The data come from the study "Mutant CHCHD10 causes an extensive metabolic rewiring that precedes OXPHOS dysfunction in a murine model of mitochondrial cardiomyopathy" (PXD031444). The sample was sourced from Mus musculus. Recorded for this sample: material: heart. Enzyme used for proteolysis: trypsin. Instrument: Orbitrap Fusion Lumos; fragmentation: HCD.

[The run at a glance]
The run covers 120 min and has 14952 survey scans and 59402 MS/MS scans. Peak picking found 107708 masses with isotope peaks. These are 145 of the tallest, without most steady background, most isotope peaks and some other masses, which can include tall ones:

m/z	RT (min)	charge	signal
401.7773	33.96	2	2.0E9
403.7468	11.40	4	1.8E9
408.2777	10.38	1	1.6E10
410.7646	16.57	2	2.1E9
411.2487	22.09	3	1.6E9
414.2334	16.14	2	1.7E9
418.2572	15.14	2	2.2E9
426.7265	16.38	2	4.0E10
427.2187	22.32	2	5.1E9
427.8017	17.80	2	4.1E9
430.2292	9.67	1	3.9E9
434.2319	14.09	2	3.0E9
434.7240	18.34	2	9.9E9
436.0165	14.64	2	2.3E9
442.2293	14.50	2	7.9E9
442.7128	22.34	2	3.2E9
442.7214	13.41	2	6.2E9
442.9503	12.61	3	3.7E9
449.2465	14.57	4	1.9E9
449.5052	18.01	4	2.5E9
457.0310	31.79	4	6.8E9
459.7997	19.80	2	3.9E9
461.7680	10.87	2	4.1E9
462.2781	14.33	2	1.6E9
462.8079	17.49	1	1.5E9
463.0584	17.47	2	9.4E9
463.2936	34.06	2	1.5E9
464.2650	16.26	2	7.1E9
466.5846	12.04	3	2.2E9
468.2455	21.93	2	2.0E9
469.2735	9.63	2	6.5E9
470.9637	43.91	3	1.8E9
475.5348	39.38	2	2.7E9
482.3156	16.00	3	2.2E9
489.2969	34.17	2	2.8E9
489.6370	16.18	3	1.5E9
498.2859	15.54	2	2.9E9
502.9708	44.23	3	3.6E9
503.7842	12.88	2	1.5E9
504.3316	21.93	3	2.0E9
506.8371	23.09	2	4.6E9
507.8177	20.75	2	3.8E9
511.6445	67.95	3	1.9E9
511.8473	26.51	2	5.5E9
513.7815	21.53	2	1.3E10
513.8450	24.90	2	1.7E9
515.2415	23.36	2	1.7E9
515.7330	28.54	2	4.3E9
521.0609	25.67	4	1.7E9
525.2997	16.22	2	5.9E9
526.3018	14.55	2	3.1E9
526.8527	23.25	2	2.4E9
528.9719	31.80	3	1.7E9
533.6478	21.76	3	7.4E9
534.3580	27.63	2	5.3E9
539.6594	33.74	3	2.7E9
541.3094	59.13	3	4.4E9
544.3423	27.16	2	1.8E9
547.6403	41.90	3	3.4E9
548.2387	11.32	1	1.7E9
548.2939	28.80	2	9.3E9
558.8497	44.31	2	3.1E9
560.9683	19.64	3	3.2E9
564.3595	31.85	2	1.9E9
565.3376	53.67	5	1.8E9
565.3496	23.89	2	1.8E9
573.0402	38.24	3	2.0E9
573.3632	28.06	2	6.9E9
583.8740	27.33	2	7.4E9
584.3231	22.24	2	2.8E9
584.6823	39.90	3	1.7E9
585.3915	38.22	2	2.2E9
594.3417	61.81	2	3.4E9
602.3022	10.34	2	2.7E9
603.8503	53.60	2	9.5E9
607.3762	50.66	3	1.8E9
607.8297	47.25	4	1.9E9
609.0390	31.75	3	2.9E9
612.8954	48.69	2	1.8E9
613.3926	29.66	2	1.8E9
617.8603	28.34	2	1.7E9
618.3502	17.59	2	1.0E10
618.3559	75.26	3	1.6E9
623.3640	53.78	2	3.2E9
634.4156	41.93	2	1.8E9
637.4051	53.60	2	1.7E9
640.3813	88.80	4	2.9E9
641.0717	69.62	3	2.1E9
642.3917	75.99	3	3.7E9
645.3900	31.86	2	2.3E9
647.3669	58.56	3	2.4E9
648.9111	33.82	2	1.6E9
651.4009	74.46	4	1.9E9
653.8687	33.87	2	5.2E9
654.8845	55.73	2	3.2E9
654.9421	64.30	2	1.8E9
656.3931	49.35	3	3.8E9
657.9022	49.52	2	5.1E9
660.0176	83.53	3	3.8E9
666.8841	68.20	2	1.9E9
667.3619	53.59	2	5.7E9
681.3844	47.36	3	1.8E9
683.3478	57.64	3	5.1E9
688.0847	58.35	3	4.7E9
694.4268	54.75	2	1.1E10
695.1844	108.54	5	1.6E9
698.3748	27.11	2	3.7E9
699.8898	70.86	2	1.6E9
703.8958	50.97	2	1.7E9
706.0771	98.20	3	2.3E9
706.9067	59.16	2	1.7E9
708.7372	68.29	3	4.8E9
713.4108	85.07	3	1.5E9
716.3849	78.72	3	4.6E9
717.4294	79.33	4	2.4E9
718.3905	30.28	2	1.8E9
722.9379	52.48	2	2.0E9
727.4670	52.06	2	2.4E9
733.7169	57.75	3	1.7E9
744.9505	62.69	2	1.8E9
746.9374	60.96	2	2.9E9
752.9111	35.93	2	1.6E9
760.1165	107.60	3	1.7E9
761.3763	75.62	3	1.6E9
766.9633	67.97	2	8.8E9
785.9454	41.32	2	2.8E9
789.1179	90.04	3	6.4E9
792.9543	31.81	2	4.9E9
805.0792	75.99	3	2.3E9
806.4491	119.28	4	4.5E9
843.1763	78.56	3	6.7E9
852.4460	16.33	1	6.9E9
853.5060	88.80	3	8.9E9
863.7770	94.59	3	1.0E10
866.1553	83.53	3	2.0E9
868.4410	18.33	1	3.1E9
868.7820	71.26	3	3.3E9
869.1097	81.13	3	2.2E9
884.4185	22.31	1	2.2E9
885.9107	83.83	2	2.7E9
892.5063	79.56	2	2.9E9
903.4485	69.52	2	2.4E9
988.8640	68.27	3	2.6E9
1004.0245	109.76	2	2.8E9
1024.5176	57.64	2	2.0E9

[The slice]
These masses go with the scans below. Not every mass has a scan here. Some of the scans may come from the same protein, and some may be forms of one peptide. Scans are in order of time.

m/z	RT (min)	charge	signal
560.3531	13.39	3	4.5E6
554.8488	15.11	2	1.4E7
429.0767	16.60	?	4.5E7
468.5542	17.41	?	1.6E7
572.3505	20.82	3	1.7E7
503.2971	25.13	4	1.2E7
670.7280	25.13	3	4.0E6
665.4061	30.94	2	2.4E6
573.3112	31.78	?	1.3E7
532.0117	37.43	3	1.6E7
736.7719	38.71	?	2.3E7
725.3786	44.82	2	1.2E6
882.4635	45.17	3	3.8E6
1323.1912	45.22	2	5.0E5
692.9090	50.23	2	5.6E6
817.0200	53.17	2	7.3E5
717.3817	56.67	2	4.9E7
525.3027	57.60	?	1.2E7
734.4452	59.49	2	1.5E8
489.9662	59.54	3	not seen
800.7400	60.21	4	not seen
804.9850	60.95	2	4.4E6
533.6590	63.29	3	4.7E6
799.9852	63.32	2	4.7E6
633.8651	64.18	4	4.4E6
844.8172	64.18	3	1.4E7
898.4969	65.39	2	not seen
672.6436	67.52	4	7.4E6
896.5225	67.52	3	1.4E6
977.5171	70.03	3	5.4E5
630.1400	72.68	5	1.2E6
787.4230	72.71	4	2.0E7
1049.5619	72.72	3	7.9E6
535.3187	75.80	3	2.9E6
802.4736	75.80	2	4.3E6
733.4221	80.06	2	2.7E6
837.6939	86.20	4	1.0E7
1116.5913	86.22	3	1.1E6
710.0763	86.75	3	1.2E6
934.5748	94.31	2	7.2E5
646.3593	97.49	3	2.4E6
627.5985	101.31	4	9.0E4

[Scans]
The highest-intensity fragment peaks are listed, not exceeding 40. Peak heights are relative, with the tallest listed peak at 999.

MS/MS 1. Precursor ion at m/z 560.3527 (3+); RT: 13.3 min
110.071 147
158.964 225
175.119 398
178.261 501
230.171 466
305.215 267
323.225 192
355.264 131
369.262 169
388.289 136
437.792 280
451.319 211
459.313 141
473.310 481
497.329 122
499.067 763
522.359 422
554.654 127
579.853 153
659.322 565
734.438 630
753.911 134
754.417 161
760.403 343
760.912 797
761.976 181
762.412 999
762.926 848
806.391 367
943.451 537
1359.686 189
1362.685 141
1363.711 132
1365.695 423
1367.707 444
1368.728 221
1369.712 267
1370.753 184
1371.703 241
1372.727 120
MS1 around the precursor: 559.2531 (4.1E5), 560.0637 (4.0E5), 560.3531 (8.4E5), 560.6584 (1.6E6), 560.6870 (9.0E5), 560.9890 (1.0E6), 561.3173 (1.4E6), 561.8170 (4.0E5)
Top candidate: [TMTpro]-AK[TMTpro]HPDAK[TMTpro]
Confidence: 0.90
From: Transcription factor A, mitochondrial (Tfam, P40630)
Interpreted peaks:
451.32: y1+
522.36: y2+
734.44: y4+
473.31: b3++
110.07: immonium H
305.22: intact tag

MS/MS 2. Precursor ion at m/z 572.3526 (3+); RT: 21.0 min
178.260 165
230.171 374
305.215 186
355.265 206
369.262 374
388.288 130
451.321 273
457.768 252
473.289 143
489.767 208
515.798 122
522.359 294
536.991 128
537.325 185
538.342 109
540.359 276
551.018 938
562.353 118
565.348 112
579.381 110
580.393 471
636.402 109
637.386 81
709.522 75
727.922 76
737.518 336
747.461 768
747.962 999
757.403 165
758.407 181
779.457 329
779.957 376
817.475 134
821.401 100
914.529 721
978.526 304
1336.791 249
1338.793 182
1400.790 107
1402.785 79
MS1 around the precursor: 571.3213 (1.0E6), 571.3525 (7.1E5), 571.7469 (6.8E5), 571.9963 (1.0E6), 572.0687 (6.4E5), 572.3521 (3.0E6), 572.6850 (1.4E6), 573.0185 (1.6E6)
Top candidate: [TMTpro]-K[TMTpro]PPM[Oxidation]DAK[TMTpro]
Confidence: 0.98
From: Glutathione S-transferase A1 (Gsta1, P13745)
Interpreted peaks:
451.32: y1+
522.36: y2+
637.39: y3+
978.53: y6+
489.77: y6++
737.52: b1+
369.26: b1++
817.48: y5-CH4SO+
914.53: y6-CH4SO+
457.77: y6-CH4SO++
709.52: a1+
551.02: p-CH4SO+++
305.22: intact tag

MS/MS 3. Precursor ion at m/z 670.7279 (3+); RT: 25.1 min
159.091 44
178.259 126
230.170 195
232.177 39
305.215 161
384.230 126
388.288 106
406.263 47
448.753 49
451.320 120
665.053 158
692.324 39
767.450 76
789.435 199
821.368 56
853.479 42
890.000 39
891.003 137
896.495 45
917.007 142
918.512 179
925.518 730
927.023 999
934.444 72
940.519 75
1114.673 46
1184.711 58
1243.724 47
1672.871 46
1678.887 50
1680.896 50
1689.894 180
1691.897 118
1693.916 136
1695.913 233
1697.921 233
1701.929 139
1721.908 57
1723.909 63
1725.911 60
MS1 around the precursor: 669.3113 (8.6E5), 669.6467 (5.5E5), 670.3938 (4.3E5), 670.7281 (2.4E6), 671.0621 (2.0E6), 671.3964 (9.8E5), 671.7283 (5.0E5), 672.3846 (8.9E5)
Top candidate: [TMTpro]-TK[TMTpro]FEEC[Carbamidomethyl]RK[TMTpro]
Confidence: 0.90
From: Ran-specific GTPase-activating protein (Ranbp1, P34022)
Interpreted peaks:
451.32: y1+
767.45: y3+
384.23: y3++
896.50: y4+
448.75: y4++
406.26: b1+
1114.67: b4+
1243.72: b5+
665.05: p-NH3+++
305.22: intact tag

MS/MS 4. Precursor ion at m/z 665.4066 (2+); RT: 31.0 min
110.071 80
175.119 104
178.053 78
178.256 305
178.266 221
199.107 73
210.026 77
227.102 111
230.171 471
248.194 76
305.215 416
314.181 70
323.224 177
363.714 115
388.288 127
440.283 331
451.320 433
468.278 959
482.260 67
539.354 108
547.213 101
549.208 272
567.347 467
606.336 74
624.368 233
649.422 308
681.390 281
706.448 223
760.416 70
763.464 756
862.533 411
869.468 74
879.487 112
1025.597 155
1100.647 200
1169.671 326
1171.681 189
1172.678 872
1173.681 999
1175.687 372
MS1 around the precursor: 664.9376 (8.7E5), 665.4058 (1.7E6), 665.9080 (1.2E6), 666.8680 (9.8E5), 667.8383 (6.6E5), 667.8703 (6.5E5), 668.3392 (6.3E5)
Top candidate: [TMTpro]-YVGGPTK[TMTpro]
Confidence: 0.99
From: Tripeptidyl-peptidase 1 (Tpp1, O89023)
Interpreted peaks:
451.32: y1+
649.42: y3+
706.45: y4+
763.46: y5+
862.53: y6+
468.28: b1+
567.35: b2+
624.37: b3+
681.39: b4+
879.49: b6+
440.28: a1+
539.35: a2+
199.11: internal PT
305.22: intact tag

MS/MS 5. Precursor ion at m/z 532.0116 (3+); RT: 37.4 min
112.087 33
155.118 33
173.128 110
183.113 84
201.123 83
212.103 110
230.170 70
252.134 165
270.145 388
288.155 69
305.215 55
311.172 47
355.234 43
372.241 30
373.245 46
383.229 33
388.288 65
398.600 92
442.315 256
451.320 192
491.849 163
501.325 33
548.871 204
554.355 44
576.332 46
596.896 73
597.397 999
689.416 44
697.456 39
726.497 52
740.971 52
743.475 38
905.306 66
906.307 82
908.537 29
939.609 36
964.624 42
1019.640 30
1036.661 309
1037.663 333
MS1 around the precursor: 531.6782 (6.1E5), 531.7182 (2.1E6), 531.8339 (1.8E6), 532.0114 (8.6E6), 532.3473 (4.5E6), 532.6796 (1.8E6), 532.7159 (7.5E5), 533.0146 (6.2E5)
Top candidate: ISSLPNVK[TMTpro]K[TMTpro]
Confidence: 0.99
From: Glutathione S-transferase A1 (Gsta1, P13745) (or a close relative)
Interpreted peaks:
451.32: y1+
442.32: y2++
491.85: y3++
548.87: y4++
597.40: y5++
697.46: y7++
740.97: y8++
201.12: b2+
288.16: b3+
183.11: b2-H2O+
270.15: b3-H2O+
383.23: b4-H2O+
173.13: a2+
212.10: internal PN
311.17: internal PNV
743.48: internal PNVK[TMTpro]
305.22: intact tag

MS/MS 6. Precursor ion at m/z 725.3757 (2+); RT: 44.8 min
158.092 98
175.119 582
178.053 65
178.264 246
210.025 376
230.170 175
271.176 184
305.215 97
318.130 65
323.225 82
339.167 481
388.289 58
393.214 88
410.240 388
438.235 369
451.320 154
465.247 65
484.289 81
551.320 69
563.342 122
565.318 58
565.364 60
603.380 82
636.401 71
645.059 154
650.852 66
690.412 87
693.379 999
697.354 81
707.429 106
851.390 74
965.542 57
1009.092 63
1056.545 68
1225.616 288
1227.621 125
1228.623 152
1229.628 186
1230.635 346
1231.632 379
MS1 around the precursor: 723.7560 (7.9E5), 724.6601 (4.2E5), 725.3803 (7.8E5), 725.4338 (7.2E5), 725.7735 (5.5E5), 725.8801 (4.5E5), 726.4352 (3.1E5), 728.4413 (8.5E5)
Top candidate: [TMTpro]-NAISFQM[Oxidation]YR
Confidence: 0.90
From: Enoyl-CoA delta isomerase 2 (Eci2, Q9WUR2)
Interpreted peaks:
175.12: y1+
603.38: b3+
690.41: b4+
965.54: b6+
158.09: y1-NH3+
693.38: p-CH4SO++
305.22: intact tag

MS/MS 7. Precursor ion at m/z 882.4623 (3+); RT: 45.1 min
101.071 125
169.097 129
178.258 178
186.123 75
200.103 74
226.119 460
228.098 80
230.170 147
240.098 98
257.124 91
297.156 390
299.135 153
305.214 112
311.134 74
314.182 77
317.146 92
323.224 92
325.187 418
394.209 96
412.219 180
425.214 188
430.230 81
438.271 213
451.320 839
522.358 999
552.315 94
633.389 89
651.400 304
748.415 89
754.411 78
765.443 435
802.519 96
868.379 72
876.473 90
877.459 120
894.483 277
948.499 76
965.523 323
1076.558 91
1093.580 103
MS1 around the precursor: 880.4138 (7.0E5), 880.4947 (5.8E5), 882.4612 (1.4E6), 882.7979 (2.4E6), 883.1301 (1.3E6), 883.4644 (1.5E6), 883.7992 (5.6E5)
Top candidate: LGSTAPQVLNTSSPAQQAENEAK[TMTpro]
Confidence: 0.90
From: NSFL1 cofactor p47 (Nsfl1c, Q9CZ44)
Interpreted peaks:
451.32: y1+
522.36: y2+
651.40: y3+
765.44: y4+
894.48: y5+
965.52: y6+
1093.58: y7+
430.23: b5+
754.41: b8+
633.39: y3-H2O+
748.42: y4-NH3+
877.46: y5-NH3+
948.50: y6-NH3+
1076.56: y7-NH3+
412.22: b5-H2O+
169.10: internal AP
200.10: internal AQ
226.12: internal PQ
257.12: internal QQ
297.16: internal APQ
317.15: internal GSTA
325.19: internal PQV
425.21: internal PAQQ
438.27: internal PQVL
552.32: internal PQVLN
101.07: immonium Q
305.21: intact tag

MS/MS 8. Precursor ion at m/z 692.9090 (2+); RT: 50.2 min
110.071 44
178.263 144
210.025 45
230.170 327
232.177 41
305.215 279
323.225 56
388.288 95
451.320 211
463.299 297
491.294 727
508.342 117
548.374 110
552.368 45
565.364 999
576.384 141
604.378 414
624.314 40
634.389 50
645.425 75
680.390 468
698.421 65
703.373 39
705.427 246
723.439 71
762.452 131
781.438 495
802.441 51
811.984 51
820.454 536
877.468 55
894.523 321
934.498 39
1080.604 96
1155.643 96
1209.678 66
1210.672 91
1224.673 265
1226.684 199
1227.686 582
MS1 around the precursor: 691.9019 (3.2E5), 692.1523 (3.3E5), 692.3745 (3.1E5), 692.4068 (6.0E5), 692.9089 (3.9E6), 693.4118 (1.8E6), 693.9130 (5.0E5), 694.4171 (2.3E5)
Top candidate: [TMTpro]-FIDAS[Dehydrated]NK[TMTpro]
Confidence: 0.90
From: Ankyrin repeat and SAM domain-containing protein 1A (Anks1a, P59672)
Interpreted peaks:
451.32: y1+
634.39: y3+
705.43: y4+
565.36: b2+
680.39: b3+
820.45: b5+
934.50: b6+
802.44: b5-H2O+
305.22: intact tag

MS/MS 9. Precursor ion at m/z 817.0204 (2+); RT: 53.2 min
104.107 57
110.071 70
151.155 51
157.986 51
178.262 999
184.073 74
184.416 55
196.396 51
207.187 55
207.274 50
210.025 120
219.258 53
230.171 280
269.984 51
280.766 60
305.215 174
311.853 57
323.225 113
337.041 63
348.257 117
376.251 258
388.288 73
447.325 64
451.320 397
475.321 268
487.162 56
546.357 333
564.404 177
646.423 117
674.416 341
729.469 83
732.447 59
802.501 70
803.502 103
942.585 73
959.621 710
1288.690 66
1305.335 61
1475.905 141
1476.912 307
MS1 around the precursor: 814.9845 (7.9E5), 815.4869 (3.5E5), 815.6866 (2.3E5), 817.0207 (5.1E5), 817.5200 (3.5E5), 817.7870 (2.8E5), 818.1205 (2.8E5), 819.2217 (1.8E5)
Top candidate: [TMTpro]-AVAQPGLQLK[TMTpro]
Confidence: 0.99
From: Thrombospondin-3 (Thbs3, Q05895)
Interpreted peaks:
451.32: y1+
564.40: y2+
959.62: y6+
376.25: b1+
475.32: b2+
546.36: b3+
674.42: b4+
348.26: a1+
447.33: a2+
646.42: a4+
305.22: intact tag

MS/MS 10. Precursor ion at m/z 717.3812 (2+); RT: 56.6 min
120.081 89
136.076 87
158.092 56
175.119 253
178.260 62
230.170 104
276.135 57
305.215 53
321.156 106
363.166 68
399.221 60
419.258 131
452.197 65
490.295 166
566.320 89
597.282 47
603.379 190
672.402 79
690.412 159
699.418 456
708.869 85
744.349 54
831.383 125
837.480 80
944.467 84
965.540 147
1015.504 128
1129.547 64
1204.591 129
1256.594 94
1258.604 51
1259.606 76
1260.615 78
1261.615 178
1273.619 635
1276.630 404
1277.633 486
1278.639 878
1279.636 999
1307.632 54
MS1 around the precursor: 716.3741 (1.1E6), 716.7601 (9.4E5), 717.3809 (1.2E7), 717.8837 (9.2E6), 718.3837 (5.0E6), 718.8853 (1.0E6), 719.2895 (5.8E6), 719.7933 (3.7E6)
Compared with scan 6, the neutral mass is about 15.99 Da lighter. Shared peaks include that scan's b3+, b4+, b6+ and y1+.
Top candidate: [TMTpro]-NAISFQMYR
Confidence: 0.99
From: Enoyl-CoA delta isomerase 2 (Eci2, Q9WUR2)
Interpreted peaks:
175.12: y1+
597.28: y4+
744.35: y5+
831.38: y6+
944.47: y7+
1015.50: y8+
419.26: b1+
490.30: b2+
603.38: b3+
690.41: b4+
837.48: b5+
965.54: b6+
158.09: y1-NH3+
321.16: y2-NH3+
452.20: y3-NH3+
672.40: b4-H2O+
708.87: p-NH3++
363.17: internal SFQ
120.08: immonium F
136.08: immonium Y
305.22: intact tag

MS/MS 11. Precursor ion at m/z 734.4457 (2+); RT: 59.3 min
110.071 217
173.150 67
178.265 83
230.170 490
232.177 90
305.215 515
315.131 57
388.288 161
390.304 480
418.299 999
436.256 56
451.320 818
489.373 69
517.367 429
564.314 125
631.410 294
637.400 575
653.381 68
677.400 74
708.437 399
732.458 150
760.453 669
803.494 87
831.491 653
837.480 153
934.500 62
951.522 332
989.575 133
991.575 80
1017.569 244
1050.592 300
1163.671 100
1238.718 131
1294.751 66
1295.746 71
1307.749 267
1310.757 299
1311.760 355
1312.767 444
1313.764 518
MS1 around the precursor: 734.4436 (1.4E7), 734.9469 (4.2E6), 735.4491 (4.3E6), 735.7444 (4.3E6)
Top candidate: [TMTpro]-LVNEAWK[TMTpro]
Confidence: 0.99
From: Transcription factor A, mitochondrial (Tfam, P40630)
Interpreted peaks:
451.32: y1+
637.40: y2+
708.44: y3+
837.48: y4+
951.52: y5+
1050.59: y6+
418.30: b1+
517.37: b2+
631.41: b3+
760.45: b4+
831.49: b5+
1017.57: b6+
934.50: y5-NH3+
390.30: a1+
489.37: a2+
732.46: a4+
803.49: a5+
989.58: a6+
315.13: internal NEA
305.22: intact tag

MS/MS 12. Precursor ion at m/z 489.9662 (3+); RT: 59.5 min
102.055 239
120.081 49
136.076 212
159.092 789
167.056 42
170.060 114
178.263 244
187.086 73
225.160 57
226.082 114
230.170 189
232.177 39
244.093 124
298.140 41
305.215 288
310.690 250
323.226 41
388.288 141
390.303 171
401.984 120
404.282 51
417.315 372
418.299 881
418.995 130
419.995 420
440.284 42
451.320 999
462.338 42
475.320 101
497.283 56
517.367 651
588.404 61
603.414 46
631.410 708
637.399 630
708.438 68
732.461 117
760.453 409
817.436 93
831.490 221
The same neutral mass as scan 11, at another charge and at about the same time. The peaks in common include that scan's b1+, b2+, b3+, b4+, b5+, y1+, y2+ and y3+.
Top candidate: [TMTpro]-LVNEAWK[TMTpro]
Confidence: 0.99
From: Transcription factor A, mitochondrial (Tfam, P40630)
Interpreted peaks:
451.32: y1+
637.40: y2+
708.44: y3+
418.30: b1+
517.37: b2+
631.41: b3+
760.45: b4+
831.49: b5+
310.69: y2-NH3++
390.30: a1+
603.41: a3+
732.46: a4+
226.08: internal NE-H2O
244.09: internal NE
102.06: immonium E
159.09: immonium W
305.22: intact tag

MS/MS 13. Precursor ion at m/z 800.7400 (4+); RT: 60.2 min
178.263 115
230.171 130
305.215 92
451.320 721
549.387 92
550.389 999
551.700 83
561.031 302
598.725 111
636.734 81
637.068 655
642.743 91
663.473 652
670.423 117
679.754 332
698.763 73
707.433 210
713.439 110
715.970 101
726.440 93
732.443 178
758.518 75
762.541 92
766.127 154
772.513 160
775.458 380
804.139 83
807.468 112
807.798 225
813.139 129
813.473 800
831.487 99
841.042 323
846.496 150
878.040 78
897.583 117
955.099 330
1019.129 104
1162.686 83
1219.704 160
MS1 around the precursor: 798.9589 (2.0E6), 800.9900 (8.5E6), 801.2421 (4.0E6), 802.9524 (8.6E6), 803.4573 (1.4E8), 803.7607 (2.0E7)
Top candidate: [TMTpro]-VK[TMTpro]LERPVIHIDQTGENVIVK[TMTpro]
Confidence: 0.99
From: Amine oxidase [flavin-containing] B (Maob, Q8BW75)
Interpreted peaks:
451.32: y1+
550.39: y2+
663.47: y3+
762.54: y4+
715.97: b7++
772.51: b8++
841.04: b9++
561.03: b9+++
897.58: b10++
598.73: b10+++
955.10: b11++
637.07: b11+++
1019.13: b12++
679.75: b12+++
713.44: b13+++
732.44: b14+++
1162.69: b15++
775.46: b15+++
1219.70: b16++
813.47: b16+++
846.50: b17+++
305.22: intact tag

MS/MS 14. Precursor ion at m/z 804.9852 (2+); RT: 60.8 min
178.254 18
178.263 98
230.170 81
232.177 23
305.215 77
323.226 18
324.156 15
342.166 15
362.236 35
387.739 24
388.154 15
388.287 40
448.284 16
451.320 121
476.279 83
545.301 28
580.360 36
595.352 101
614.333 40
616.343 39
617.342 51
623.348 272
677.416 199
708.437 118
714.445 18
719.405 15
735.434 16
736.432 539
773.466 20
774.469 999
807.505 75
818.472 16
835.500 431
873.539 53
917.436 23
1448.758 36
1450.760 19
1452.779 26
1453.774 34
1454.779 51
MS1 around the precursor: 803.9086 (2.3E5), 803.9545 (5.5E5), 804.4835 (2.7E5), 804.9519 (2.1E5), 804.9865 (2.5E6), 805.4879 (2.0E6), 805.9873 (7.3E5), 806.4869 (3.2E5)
Top candidate: [TMTpro]-GNFLVPPEK[TMTpro]
Confidence: 0.99
From: Phytanoyl-CoA dioxygenase domain-containing protein 1 (Phyhd1, Q9DB26)
Interpreted peaks:
451.32: y1+
580.36: y2+
677.42: y3+
774.47: y4+
387.74: y4++
873.54: y5+
362.24: b1+
476.28: b2+
623.35: b3+
736.43: b4+
835.50: b5+
719.41: b4-NH3+
818.47: b5-NH3+
448.28: a2+
595.35: a3+
708.44: a4+
807.51: a5+
324.16: internal PPE
305.22: intact tag

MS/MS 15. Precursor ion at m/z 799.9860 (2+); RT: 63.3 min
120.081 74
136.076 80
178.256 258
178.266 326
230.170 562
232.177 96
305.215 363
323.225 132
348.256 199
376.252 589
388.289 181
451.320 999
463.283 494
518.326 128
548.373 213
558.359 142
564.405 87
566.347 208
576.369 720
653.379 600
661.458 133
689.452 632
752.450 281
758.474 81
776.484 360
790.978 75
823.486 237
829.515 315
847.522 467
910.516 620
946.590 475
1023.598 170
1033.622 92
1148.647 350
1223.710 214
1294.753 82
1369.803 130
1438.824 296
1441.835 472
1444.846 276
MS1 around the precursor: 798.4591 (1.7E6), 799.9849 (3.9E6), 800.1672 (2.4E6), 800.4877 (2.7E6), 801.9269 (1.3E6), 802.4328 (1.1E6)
Top candidate: [TMTpro]-ASLISAVSDK[TMTpro]
Confidence: 0.99
From: Tumor susceptibility gene 101 protein (Tsg101, Q61187)
Interpreted peaks:
451.32: y1+
566.35: y2+
653.38: y3+
752.45: y4+
823.49: y5+
910.52: y6+
1023.60: y7+
1223.71: y9+
376.25: b1+
463.28: b2+
576.37: b3+
689.45: b4+
776.48: b5+
847.52: b6+
946.59: b7+
1033.62: b8+
1148.65: b9+
558.36: b3-H2O+
758.47: b5-H2O+
829.52: b6-H2O+
348.26: a1+
548.37: a3+
661.46: a4+
790.98: p-H2O++
305.22: intact tag

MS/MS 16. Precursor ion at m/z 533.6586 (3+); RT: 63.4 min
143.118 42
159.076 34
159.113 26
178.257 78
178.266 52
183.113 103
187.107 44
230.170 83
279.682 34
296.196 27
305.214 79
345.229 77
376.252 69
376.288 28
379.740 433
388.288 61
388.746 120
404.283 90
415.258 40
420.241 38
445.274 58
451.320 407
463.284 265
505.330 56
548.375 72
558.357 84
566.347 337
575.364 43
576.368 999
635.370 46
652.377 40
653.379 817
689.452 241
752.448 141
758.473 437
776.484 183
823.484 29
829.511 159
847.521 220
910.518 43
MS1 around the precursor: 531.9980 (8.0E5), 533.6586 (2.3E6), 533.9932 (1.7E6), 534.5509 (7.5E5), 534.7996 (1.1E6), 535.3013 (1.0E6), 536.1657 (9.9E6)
Same neutral mass as scan 15, at another charge and at about the same time. The peaks in common include scan 15's b5+, b6+, y1+, y2+, y3+, y4+, y5+ and y6+.
Top candidate: [TMTpro]-ASLISAVSDK[TMTpro]
Confidence: 0.99
From: Tumor susceptibility gene 101 protein (Tsg101, Q61187)
Interpreted peaks:
451.32: y1+
566.35: y2+
653.38: y3+
752.45: y4+
823.48: y5+
910.52: y6+
376.25: b1+
463.28: b2+
576.37: b3+
689.45: b4+
776.48: b5+
847.52: b6+
635.37: y3-H2O+
445.27: b2-H2O+
558.36: b3-H2O+
758.47: b5-H2O+
829.51: b6-H2O+
548.38: a3+
159.08: internal SA
159.11: internal VS-CO
187.11: internal VS
305.21: intact tag

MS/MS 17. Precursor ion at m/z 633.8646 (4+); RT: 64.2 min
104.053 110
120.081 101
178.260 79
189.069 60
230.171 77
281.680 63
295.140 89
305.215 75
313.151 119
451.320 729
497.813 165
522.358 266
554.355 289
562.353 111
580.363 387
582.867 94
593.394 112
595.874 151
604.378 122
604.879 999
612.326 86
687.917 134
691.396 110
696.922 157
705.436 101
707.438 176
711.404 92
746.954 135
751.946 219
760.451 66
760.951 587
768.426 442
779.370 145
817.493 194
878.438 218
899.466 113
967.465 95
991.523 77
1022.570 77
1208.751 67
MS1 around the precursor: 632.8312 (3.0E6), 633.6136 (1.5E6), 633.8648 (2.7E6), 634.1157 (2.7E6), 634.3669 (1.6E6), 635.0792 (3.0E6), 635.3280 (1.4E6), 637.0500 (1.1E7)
Top candidate: [TMTpro]-K[TMTpro]EQLTPSQLMGMEK[TMTpro]
Confidence: 0.99
From: Transcription factor A, mitochondrial (Tfam, P40630)
Interpreted peaks:
451.32: y1+
580.36: y2+
711.40: y3+
768.43: y4+
899.47: y5+
497.81: b3++
554.36: b4++
1208.75: b5+
604.88: b5++
696.92: b7++
760.95: b8++
817.49: b9++
562.35: y2-H2O+
281.68: y2-H2O++
595.87: b5-H2O++
687.92: b7-H2O++
751.95: b8-H2O++
189.07: internal MG
295.14: internal PSQ-H2O
313.15: internal PSQ
104.05: immonium M
305.22: intact tag

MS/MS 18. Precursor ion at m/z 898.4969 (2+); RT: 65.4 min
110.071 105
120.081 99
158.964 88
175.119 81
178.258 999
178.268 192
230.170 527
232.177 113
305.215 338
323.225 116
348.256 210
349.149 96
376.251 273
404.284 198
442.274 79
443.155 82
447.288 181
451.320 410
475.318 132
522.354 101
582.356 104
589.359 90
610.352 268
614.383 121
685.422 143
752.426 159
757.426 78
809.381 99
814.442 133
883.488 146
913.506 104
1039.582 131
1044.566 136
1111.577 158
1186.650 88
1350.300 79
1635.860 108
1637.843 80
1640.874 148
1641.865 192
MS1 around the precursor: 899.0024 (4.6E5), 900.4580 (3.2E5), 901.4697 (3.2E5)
Top candidate: [TMTpro]-VAGGYPFDAYK[TMTpro]
Confidence: 0.99
From: Ubiquitin-like modifier-activating enzyme 6 (Uba6, Q8C7R4)
Interpreted peaks:
451.32: y1+
614.38: y2+
685.42: y3+
1044.57: y6+
404.28: b1+
475.32: b2+
589.36: b4+
752.43: b5+
1111.58: b8+
349.15: internal AGGY
120.08: immonium F
305.22: intact tag

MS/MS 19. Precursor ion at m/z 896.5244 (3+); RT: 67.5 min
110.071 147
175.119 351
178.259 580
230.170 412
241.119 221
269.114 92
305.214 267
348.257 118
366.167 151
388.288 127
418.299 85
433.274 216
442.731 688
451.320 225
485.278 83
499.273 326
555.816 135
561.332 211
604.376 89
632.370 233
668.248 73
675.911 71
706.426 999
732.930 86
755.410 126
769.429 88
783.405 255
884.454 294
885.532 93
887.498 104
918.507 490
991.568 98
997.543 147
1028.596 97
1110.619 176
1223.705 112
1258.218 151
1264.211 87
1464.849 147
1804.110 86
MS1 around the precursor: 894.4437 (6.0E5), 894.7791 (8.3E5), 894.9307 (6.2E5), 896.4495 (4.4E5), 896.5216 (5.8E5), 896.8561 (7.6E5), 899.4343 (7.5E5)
Top candidate: [TMTpro]-QQAHDLLINK[TMTpro]PDGTFLLR
Confidence: 0.99
From: Signal transducer and activator of transcription 5A (Stat5a, P42230) (or a close relative)
Interpreted peaks:
175.12: y1+
706.43: y6+
918.51: y8+
675.91: y9++
1464.85: y10+
732.93: y10++
1804.11: y13+
1028.60: y15++
433.27: b1+
561.33: b2+
632.37: b3+
769.43: b4+
884.45: b5+
442.73: b5++
997.54: b6+
499.27: b6++
1110.62: b7+
555.82: b7++
1223.71: b8+
885.53: b10++
991.57: b12++
604.38: a3+
110.07: immonium H
305.21: intact tag

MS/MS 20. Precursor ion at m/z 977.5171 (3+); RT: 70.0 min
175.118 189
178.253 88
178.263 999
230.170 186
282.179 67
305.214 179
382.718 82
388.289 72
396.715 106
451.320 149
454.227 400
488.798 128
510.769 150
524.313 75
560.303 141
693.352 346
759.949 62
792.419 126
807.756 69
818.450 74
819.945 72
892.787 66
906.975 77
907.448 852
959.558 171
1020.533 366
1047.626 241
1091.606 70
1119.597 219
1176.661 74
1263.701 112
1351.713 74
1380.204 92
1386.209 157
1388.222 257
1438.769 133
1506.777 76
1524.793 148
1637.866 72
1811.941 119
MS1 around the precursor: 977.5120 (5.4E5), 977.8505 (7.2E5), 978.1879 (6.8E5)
Top candidate: [TMTpro]-QN[Ammonia-loss]YVDLVSSLSSSSEAPSQGK[TMTpro]R
Confidence: 0.50
Next best: [TMTpro]-Q[Ammonia-loss]NYVDLVSSLSSSSEAPSQGK[TMTpro]R [0.25]; another sequence or form [0.25]
From: Enoyl-CoA delta isomerase 2 (Eci2, Q9WUR2), if the peptide is right
Interpreted peaks for the first candidate:
175.12: y1+
488.80: y6++
1047.63: y7+
524.31: y7++
1176.66: y8+
1263.70: y9+
1524.79: y12+
1637.87: y13+
1811.94: y15+
693.35: b3+
792.42: b4+
907.45: b5+
1020.53: b6+
1119.60: b7+
959.56: y6-NH3+
1506.78: y12-H2O+
1091.61: a7+
305.21: intact tag

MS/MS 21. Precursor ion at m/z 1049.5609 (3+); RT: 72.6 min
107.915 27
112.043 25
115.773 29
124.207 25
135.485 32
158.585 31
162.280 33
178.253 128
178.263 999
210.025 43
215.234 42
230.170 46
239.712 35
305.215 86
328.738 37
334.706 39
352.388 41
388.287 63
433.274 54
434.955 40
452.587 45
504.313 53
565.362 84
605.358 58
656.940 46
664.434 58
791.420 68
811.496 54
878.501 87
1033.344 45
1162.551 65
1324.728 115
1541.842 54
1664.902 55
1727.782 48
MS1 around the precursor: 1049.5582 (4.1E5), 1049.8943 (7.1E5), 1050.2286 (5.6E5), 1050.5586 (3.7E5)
Top candidate: [TMTpro]-QATEGPC[Carbamidomethyl]NMPK[TMTpro]PGMLDFVNK[TMTpro]
Confidence: 0.90
From: Enoyl-CoA delta isomerase 2 (Eci2, Q9WUR2)
Interpreted peaks:
565.36: y2+
664.43: y3+
811.50: y4+
1324.73: y9+
433.27: b1+
504.31: b2+
605.36: b3+
791.42: b5+
1162.55: b8+
305.22: intact tag

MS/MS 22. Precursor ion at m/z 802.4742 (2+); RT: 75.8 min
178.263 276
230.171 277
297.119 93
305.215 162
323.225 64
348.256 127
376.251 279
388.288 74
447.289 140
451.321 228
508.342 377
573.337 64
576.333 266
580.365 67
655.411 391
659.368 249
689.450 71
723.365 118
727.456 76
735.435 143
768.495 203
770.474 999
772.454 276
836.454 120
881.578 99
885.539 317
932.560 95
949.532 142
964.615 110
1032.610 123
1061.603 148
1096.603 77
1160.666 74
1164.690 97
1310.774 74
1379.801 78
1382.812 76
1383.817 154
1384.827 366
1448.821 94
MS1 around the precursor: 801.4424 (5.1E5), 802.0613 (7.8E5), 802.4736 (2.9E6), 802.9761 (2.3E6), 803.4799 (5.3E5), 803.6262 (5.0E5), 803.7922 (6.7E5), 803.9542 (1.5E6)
Top candidate: [TMTpro]-AAEM[Oxidation]LLFGK[TMTpro]
Confidence: 0.99
From: Enoyl-CoA delta isomerase 2 (Eci2, Q9WUR2) (or a close relative)
Interpreted peaks:
451.32: y1+
508.34: y2+
655.41: y3+
768.50: y4+
881.58: y5+
376.25: b1+
447.29: b2+
576.33: b3+
723.37: b4+
836.45: b5+
949.53: b6+
1096.60: b7+
964.62: y6-CH4SO+
1164.69: y8-CH4SO+
659.37: b4-CH4SO+
772.45: b5-CH4SO+
885.54: b6-CH4SO+
1032.61: b7-CH4SO+
348.26: a1+
770.47: p-CH4SO++
305.22: intact tag

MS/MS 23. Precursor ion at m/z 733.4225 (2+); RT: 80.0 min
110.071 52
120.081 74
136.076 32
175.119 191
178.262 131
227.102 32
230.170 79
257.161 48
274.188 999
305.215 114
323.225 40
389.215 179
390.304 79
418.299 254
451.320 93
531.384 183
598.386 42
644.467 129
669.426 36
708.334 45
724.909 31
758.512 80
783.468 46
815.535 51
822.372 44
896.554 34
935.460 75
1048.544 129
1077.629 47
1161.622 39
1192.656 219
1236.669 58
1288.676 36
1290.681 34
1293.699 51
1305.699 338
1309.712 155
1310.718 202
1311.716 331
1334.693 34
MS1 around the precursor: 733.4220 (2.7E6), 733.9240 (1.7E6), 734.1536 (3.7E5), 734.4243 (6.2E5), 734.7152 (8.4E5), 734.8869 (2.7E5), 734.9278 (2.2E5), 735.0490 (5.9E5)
Top candidate: [TMTpro]-LLLNGFDDVR
Confidence: 0.99
From: Ankyrin repeat and SAM domain-containing protein 1A (Anks1a, P59672)
Interpreted peaks:
175.12: y1+
274.19: y2+
389.22: y3+
708.33: y6+
822.37: y7+
935.46: y8+
1048.54: y9+
418.30: b1+
531.38: b2+
644.47: b3+
758.51: b4+
815.54: b5+
1077.63: b7+
1192.66: b8+
257.16: y2-NH3+
390.30: a1+
724.91: p-NH3++
120.08: immonium F
305.22: intact tag

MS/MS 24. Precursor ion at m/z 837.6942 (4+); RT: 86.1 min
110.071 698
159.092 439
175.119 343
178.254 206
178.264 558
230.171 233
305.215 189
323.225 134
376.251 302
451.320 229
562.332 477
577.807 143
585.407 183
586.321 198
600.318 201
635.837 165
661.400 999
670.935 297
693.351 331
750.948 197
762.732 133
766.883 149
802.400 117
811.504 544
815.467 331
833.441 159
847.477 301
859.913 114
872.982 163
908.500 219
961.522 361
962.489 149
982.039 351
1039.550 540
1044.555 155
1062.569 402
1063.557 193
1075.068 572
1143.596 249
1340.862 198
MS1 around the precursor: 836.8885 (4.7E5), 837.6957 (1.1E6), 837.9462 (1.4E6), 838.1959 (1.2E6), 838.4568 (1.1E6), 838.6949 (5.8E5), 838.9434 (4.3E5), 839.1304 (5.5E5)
Top candidate: [TMTpro]-AWVWNTHADFADEC[Carbamidomethyl]PK[TMTpro]PELLAIR
Confidence: 0.99
From: Ran-specific GTPase-activating protein (Ranbp1, P34022)
Interpreted peaks:
175.12: y1+
585.41: y5+
811.50: y7+
1340.86: y9+
670.94: y9++
750.95: y10++
815.47: y11++
872.98: y12++
908.50: y13++
982.04: y14++
1039.55: y15++
1075.07: y16++
1143.60: y17++
762.73: y17+++
376.25: b1+
562.33: b2+
661.40: b3+
847.48: b4+
961.52: b5+
1062.57: b6+
600.32: b7++
635.84: b8++
693.35: b9++
766.88: b10++
802.40: b11++
859.91: b12++
1044.56: b6-H2O+
833.44: p-NH3++++
110.07: immonium H
159.09: immonium W
305.22: intact tag

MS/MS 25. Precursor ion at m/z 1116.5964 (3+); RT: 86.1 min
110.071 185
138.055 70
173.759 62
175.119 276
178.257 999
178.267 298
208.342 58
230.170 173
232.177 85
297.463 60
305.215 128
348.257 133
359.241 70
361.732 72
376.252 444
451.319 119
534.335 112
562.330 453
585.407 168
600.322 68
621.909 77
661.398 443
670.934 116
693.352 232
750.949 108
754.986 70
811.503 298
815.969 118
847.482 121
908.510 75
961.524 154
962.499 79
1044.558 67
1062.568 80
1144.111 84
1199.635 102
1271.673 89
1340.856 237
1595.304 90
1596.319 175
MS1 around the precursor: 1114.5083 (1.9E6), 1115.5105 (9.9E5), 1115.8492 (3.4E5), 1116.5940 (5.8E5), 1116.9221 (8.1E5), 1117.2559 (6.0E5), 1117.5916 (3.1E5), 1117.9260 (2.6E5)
The same neutral mass as scan 24, at another charge and at about the same time. Shared peaks include that scan's b9++, y1+, y5+, y7+, y9+, y9++, y10++ and y13++.
Top candidate: [TMTpro]-AWVWNTHADFADEC[Carbamidomethyl]PK[TMTpro]PELLAIR
Confidence: 0.90
From: Ran-specific GTPase-activating protein (Ranbp1, P34022)
Interpreted peaks:
175.12: y1+
359.24: y3+
585.41: y5+
811.50: y7+
1340.86: y9+
670.93: y9++
750.95: y10++
908.51: y13++
376.25: b1+
562.33: b2+
661.40: b3+
847.48: b4+
961.52: b5+
1062.57: b6+
1199.64: b7+
600.32: b7++
693.35: b9++
1044.56: b6-H2O+
348.26: a1+
534.34: a2+
110.07: immonium H
305.22: intact tag

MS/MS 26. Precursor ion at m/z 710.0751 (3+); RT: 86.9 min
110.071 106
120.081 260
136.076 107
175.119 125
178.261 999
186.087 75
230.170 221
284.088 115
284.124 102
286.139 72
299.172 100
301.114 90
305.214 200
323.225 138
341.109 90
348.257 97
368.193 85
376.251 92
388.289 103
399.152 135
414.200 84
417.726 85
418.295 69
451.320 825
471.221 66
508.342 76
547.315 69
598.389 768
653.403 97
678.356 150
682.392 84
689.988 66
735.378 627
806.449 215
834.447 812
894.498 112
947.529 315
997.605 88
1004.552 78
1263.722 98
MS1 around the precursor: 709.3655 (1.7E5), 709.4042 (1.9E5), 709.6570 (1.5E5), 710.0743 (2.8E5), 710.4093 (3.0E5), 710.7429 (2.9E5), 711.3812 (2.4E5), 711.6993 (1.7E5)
Top candidate: [TMTpro]-ANGMGVIGQDGLLFK[TMTpro]
Confidence: 0.99
From: Exosome complex component RRP40 (Exosc3, Q7TQK4)
Interpreted peaks:
451.32: y1+
598.39: y2+
376.25: b1+
547.32: b3+
678.36: b4+
735.38: b5+
834.45: b6+
947.53: b7+
1004.55: b8+
348.26: a1+
806.45: a6+
186.09: internal GQ
286.14: internal DGL
299.17: internal IGQ
301.11: internal GQD
414.20: internal IGQD
120.08: immonium F
305.21: intact tag

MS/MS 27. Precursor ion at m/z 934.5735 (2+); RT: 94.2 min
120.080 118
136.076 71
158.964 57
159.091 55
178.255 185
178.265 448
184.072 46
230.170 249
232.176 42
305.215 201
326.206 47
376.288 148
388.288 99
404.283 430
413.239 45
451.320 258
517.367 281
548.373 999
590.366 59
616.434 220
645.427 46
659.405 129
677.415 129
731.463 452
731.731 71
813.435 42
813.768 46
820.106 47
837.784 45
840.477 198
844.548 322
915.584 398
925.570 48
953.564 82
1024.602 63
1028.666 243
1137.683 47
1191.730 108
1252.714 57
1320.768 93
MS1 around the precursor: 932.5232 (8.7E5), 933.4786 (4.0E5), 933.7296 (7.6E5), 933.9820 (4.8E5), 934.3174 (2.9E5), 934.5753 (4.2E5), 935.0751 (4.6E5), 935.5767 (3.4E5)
Top candidate: [TMTpro]-VLVDLAIYEPK[TMTpro]
Confidence: 0.99
From: Large ribosomal subunit protein bL20m (Mrpl20, Q9CQL4)
Interpreted peaks:
451.32: y1+
548.37: y2+
677.42: y3+
840.48: y4+
953.56: y5+
1024.60: y6+
1137.68: y7+
1252.71: y8+
404.28: b1+
517.37: b2+
616.43: b3+
731.46: b4+
844.55: b5+
915.58: b6+
1028.67: b7+
1191.73: b8+
1320.77: b9+
659.41: y3-H2O+
376.29: a1+
925.57: p-H2O++
413.24: internal DLAI
136.08: immonium Y
305.22: intact tag

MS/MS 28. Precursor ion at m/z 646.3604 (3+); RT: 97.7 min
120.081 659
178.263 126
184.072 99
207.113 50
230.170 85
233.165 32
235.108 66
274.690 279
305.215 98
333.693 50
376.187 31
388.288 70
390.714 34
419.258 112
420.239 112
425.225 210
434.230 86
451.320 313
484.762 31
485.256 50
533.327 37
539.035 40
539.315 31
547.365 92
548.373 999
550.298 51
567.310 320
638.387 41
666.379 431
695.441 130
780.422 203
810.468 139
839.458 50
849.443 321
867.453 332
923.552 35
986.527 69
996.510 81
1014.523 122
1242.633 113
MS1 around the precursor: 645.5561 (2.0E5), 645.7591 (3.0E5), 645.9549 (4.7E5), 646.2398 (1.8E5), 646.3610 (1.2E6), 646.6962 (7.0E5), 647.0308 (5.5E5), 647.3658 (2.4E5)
Top candidate: [TMTpro]-DFVNSFIDFPK[TMTpro]
Confidence: 0.99
From: Enoyl-CoA delta isomerase 2 (Eci2, Q9WUR2)
Interpreted peaks:
451.32: y1+
548.37: y2+
274.69: y2++
695.44: y3+
810.47: y4+
923.55: y5+
420.24: b1+
567.31: b2+
666.38: b3+
780.42: b4+
867.45: b5+
1014.52: b6+
1242.63: b8+
849.44: b5-H2O+
996.51: b6-H2O+
539.32: a2+
638.39: a3+
839.46: a5+
986.53: a6+
207.11: internal SF-CO
235.11: internal SF
376.19: internal FID
120.08: immonium F
305.22: intact tag

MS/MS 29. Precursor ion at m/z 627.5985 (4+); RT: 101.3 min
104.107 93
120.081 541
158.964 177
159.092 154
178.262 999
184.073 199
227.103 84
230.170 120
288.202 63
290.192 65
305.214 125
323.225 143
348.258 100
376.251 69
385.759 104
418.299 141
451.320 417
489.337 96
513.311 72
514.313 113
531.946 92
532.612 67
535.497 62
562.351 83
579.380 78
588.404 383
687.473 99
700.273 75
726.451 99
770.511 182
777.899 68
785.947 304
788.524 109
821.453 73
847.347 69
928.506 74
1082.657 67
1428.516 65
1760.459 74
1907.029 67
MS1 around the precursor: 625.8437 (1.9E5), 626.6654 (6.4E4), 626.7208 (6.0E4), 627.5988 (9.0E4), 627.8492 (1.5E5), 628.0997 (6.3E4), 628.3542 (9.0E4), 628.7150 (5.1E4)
Top candidate: [TMTpro]-IAVVTFFPEN[Deamidated]GVSDFQK[TMTpro]
Confidence: 0.90
From: Threonine synthase-like 1 (Thnsl1, Q8BH55)
Interpreted peaks:
451.32: y1+
579.38: y2+
290.19: y2++
726.45: y3+
928.51: y5+
418.30: b1+
489.34: b2+
588.40: b3+
687.47: b4+
788.52: b5+
1082.66: b7+
562.35: y2-NH3+
777.90: y11-H2O++
770.51: b5-H2O+
227.10: internal PE
120.08: immonium F
305.21: intact tag

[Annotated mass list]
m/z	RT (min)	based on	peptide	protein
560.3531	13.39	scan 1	[TMTpro]-AK[TMTpro]HPDAK[TMTpro]	Tfam
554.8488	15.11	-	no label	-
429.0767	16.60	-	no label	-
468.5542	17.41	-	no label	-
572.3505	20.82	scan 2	[TMTpro]-K[TMTpro]PPM[Oxidation]DAK[TMTpro]	Gsta1
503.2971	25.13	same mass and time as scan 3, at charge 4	[TMTpro]-TK[TMTpro]FEEC[Carbamidomethyl]RK[TMTpro]	Ranbp1
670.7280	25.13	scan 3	[TMTpro]-TK[TMTpro]FEEC[Carbamidomethyl]RK[TMTpro]	Ranbp1
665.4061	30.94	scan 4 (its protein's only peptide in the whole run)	[TMTpro]-YVGGPTK[TMTpro]	Tpp1 (rests on one peptide)
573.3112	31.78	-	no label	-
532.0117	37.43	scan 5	ISSLPNVK[TMTpro]K[TMTpro]	Gsta1 (or a close relative)
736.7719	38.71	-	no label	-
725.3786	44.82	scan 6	[TMTpro]-NAISFQM[Oxidation]YR	Eci2
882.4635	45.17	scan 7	LGSTAPQVLNTSSPAQQAENEAK[TMTpro]	Nsfl1c
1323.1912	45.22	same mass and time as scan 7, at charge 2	LGSTAPQVLNTSSPAQQAENEAK[TMTpro]	Nsfl1c
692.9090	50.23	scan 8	[TMTpro]-FIDAS[Dehydrated]NK[TMTpro]	Anks1a
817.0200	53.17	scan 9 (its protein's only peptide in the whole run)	[TMTpro]-AVAQPGLQLK[TMTpro]	Thbs3 (rests on one peptide)
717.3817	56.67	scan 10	[TMTpro]-NAISFQMYR	Eci2
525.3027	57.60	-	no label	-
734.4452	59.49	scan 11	[TMTpro]-LVNEAWK[TMTpro]	Tfam
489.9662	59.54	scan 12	[TMTpro]-LVNEAWK[TMTpro]	Tfam
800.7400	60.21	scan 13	[TMTpro]-VK[TMTpro]LERPVIHIDQTGENVIVK[TMTpro]	Maob
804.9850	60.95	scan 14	[TMTpro]-GNFLVPPEK[TMTpro]	Phyhd1
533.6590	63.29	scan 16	[TMTpro]-ASLISAVSDK[TMTpro]	Tsg101
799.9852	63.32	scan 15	[TMTpro]-ASLISAVSDK[TMTpro]	Tsg101
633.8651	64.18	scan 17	[TMTpro]-K[TMTpro]EQLTPSQLMGMEK[TMTpro]	Tfam
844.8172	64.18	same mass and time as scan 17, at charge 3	[TMTpro]-K[TMTpro]EQLTPSQLMGMEK[TMTpro]	Tfam
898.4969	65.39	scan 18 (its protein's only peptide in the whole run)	[TMTpro]-VAGGYPFDAYK[TMTpro]	Uba6 (rests on one peptide)
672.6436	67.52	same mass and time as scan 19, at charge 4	[TMTpro]-QQAHDLLINK[TMTpro]PDGTFLLR	Stat5a (or a close relative)
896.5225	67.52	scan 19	[TMTpro]-QQAHDLLINK[TMTpro]PDGTFLLR	Stat5a (or a close relative)
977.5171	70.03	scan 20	[TMTpro]-QN[Ammonia-loss]YVDLVSSLSSSSEAPSQGK[TMTpro]R (only a guess)	Eci2, if the peptide is right
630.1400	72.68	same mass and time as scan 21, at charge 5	[TMTpro]-QATEGPC[Carbamidomethyl]NMPK[TMTpro]PGMLDFVNK[TMTpro]	Eci2
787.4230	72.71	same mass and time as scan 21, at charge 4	[TMTpro]-QATEGPC[Carbamidomethyl]NMPK[TMTpro]PGMLDFVNK[TMTpro]	Eci2
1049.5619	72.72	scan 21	[TMTpro]-QATEGPC[Carbamidomethyl]NMPK[TMTpro]PGMLDFVNK[TMTpro]	Eci2
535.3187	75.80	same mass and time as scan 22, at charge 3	[TMTpro]-AAEM[Oxidation]LLFGK[TMTpro]	Eci2 (or a close relative)
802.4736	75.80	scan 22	[TMTpro]-AAEM[Oxidation]LLFGK[TMTpro]	Eci2 (or a close relative)
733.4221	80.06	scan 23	[TMTpro]-LLLNGFDDVR	Anks1a
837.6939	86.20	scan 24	[TMTpro]-AWVWNTHADFADEC[Carbamidomethyl]PK[TMTpro]PELLAIR	Ranbp1
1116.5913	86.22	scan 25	[TMTpro]-AWVWNTHADFADEC[Carbamidomethyl]PK[TMTpro]PELLAIR	Ranbp1
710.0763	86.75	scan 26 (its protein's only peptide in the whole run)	[TMTpro]-ANGMGVIGQDGLLFK[TMTpro]	Exosc3 (rests on one peptide)
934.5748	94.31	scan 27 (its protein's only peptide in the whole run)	[TMTpro]-VLVDLAIYEPK[TMTpro]	Mrpl20 (rests on one peptide)
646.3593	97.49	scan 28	[TMTpro]-DFVNSFIDFPK[TMTpro]	Eci2
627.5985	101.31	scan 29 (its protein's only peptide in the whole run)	[TMTpro]-IAVVTFFPEN[Deamidated]GVSDFQK[TMTpro]	Thnsl1 (rests on one peptide)

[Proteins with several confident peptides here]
- Scans 1, 11, 12 and 17: 3 peptides of Transcription factor A, mitochondrial (Tfam, P40630). These scans cover residues 69-75, 117-130 and 183-189 of its 243 residues.
- Scans 2 and 5: 2 peptides of Glutathione S-transferase A1 (Gsta1, P13745). These scans cover residues 188-196 and 205-211 of its 223 residues. 1 of the peptides could also come from a close relative.
- Scans 3, 24 and 25: 2 peptides of Ran-specific GTPase-activating protein (Ranbp1, P34022). These scans cover residues 119-141 and 153-160 of its 203 residues.
- Scans 6, 10, 21, 22 and 28: 4 peptides of Enoyl-CoA delta isomerase 2 (Eci2, Q9WUR2). These scans cover residues 69-88, 160-168, 223-233 and 293-301 of its 391 residues. 1 of the peptides could also come from a close relative. Scan 20 may belong here too.
- Scans 8 and 23: 2 peptides of Ankyrin repeat and SAM domain-containing protein 1A (Anks1a, P59672). These scans cover residues 733-742 and 1008-1014 of its 1150 residues.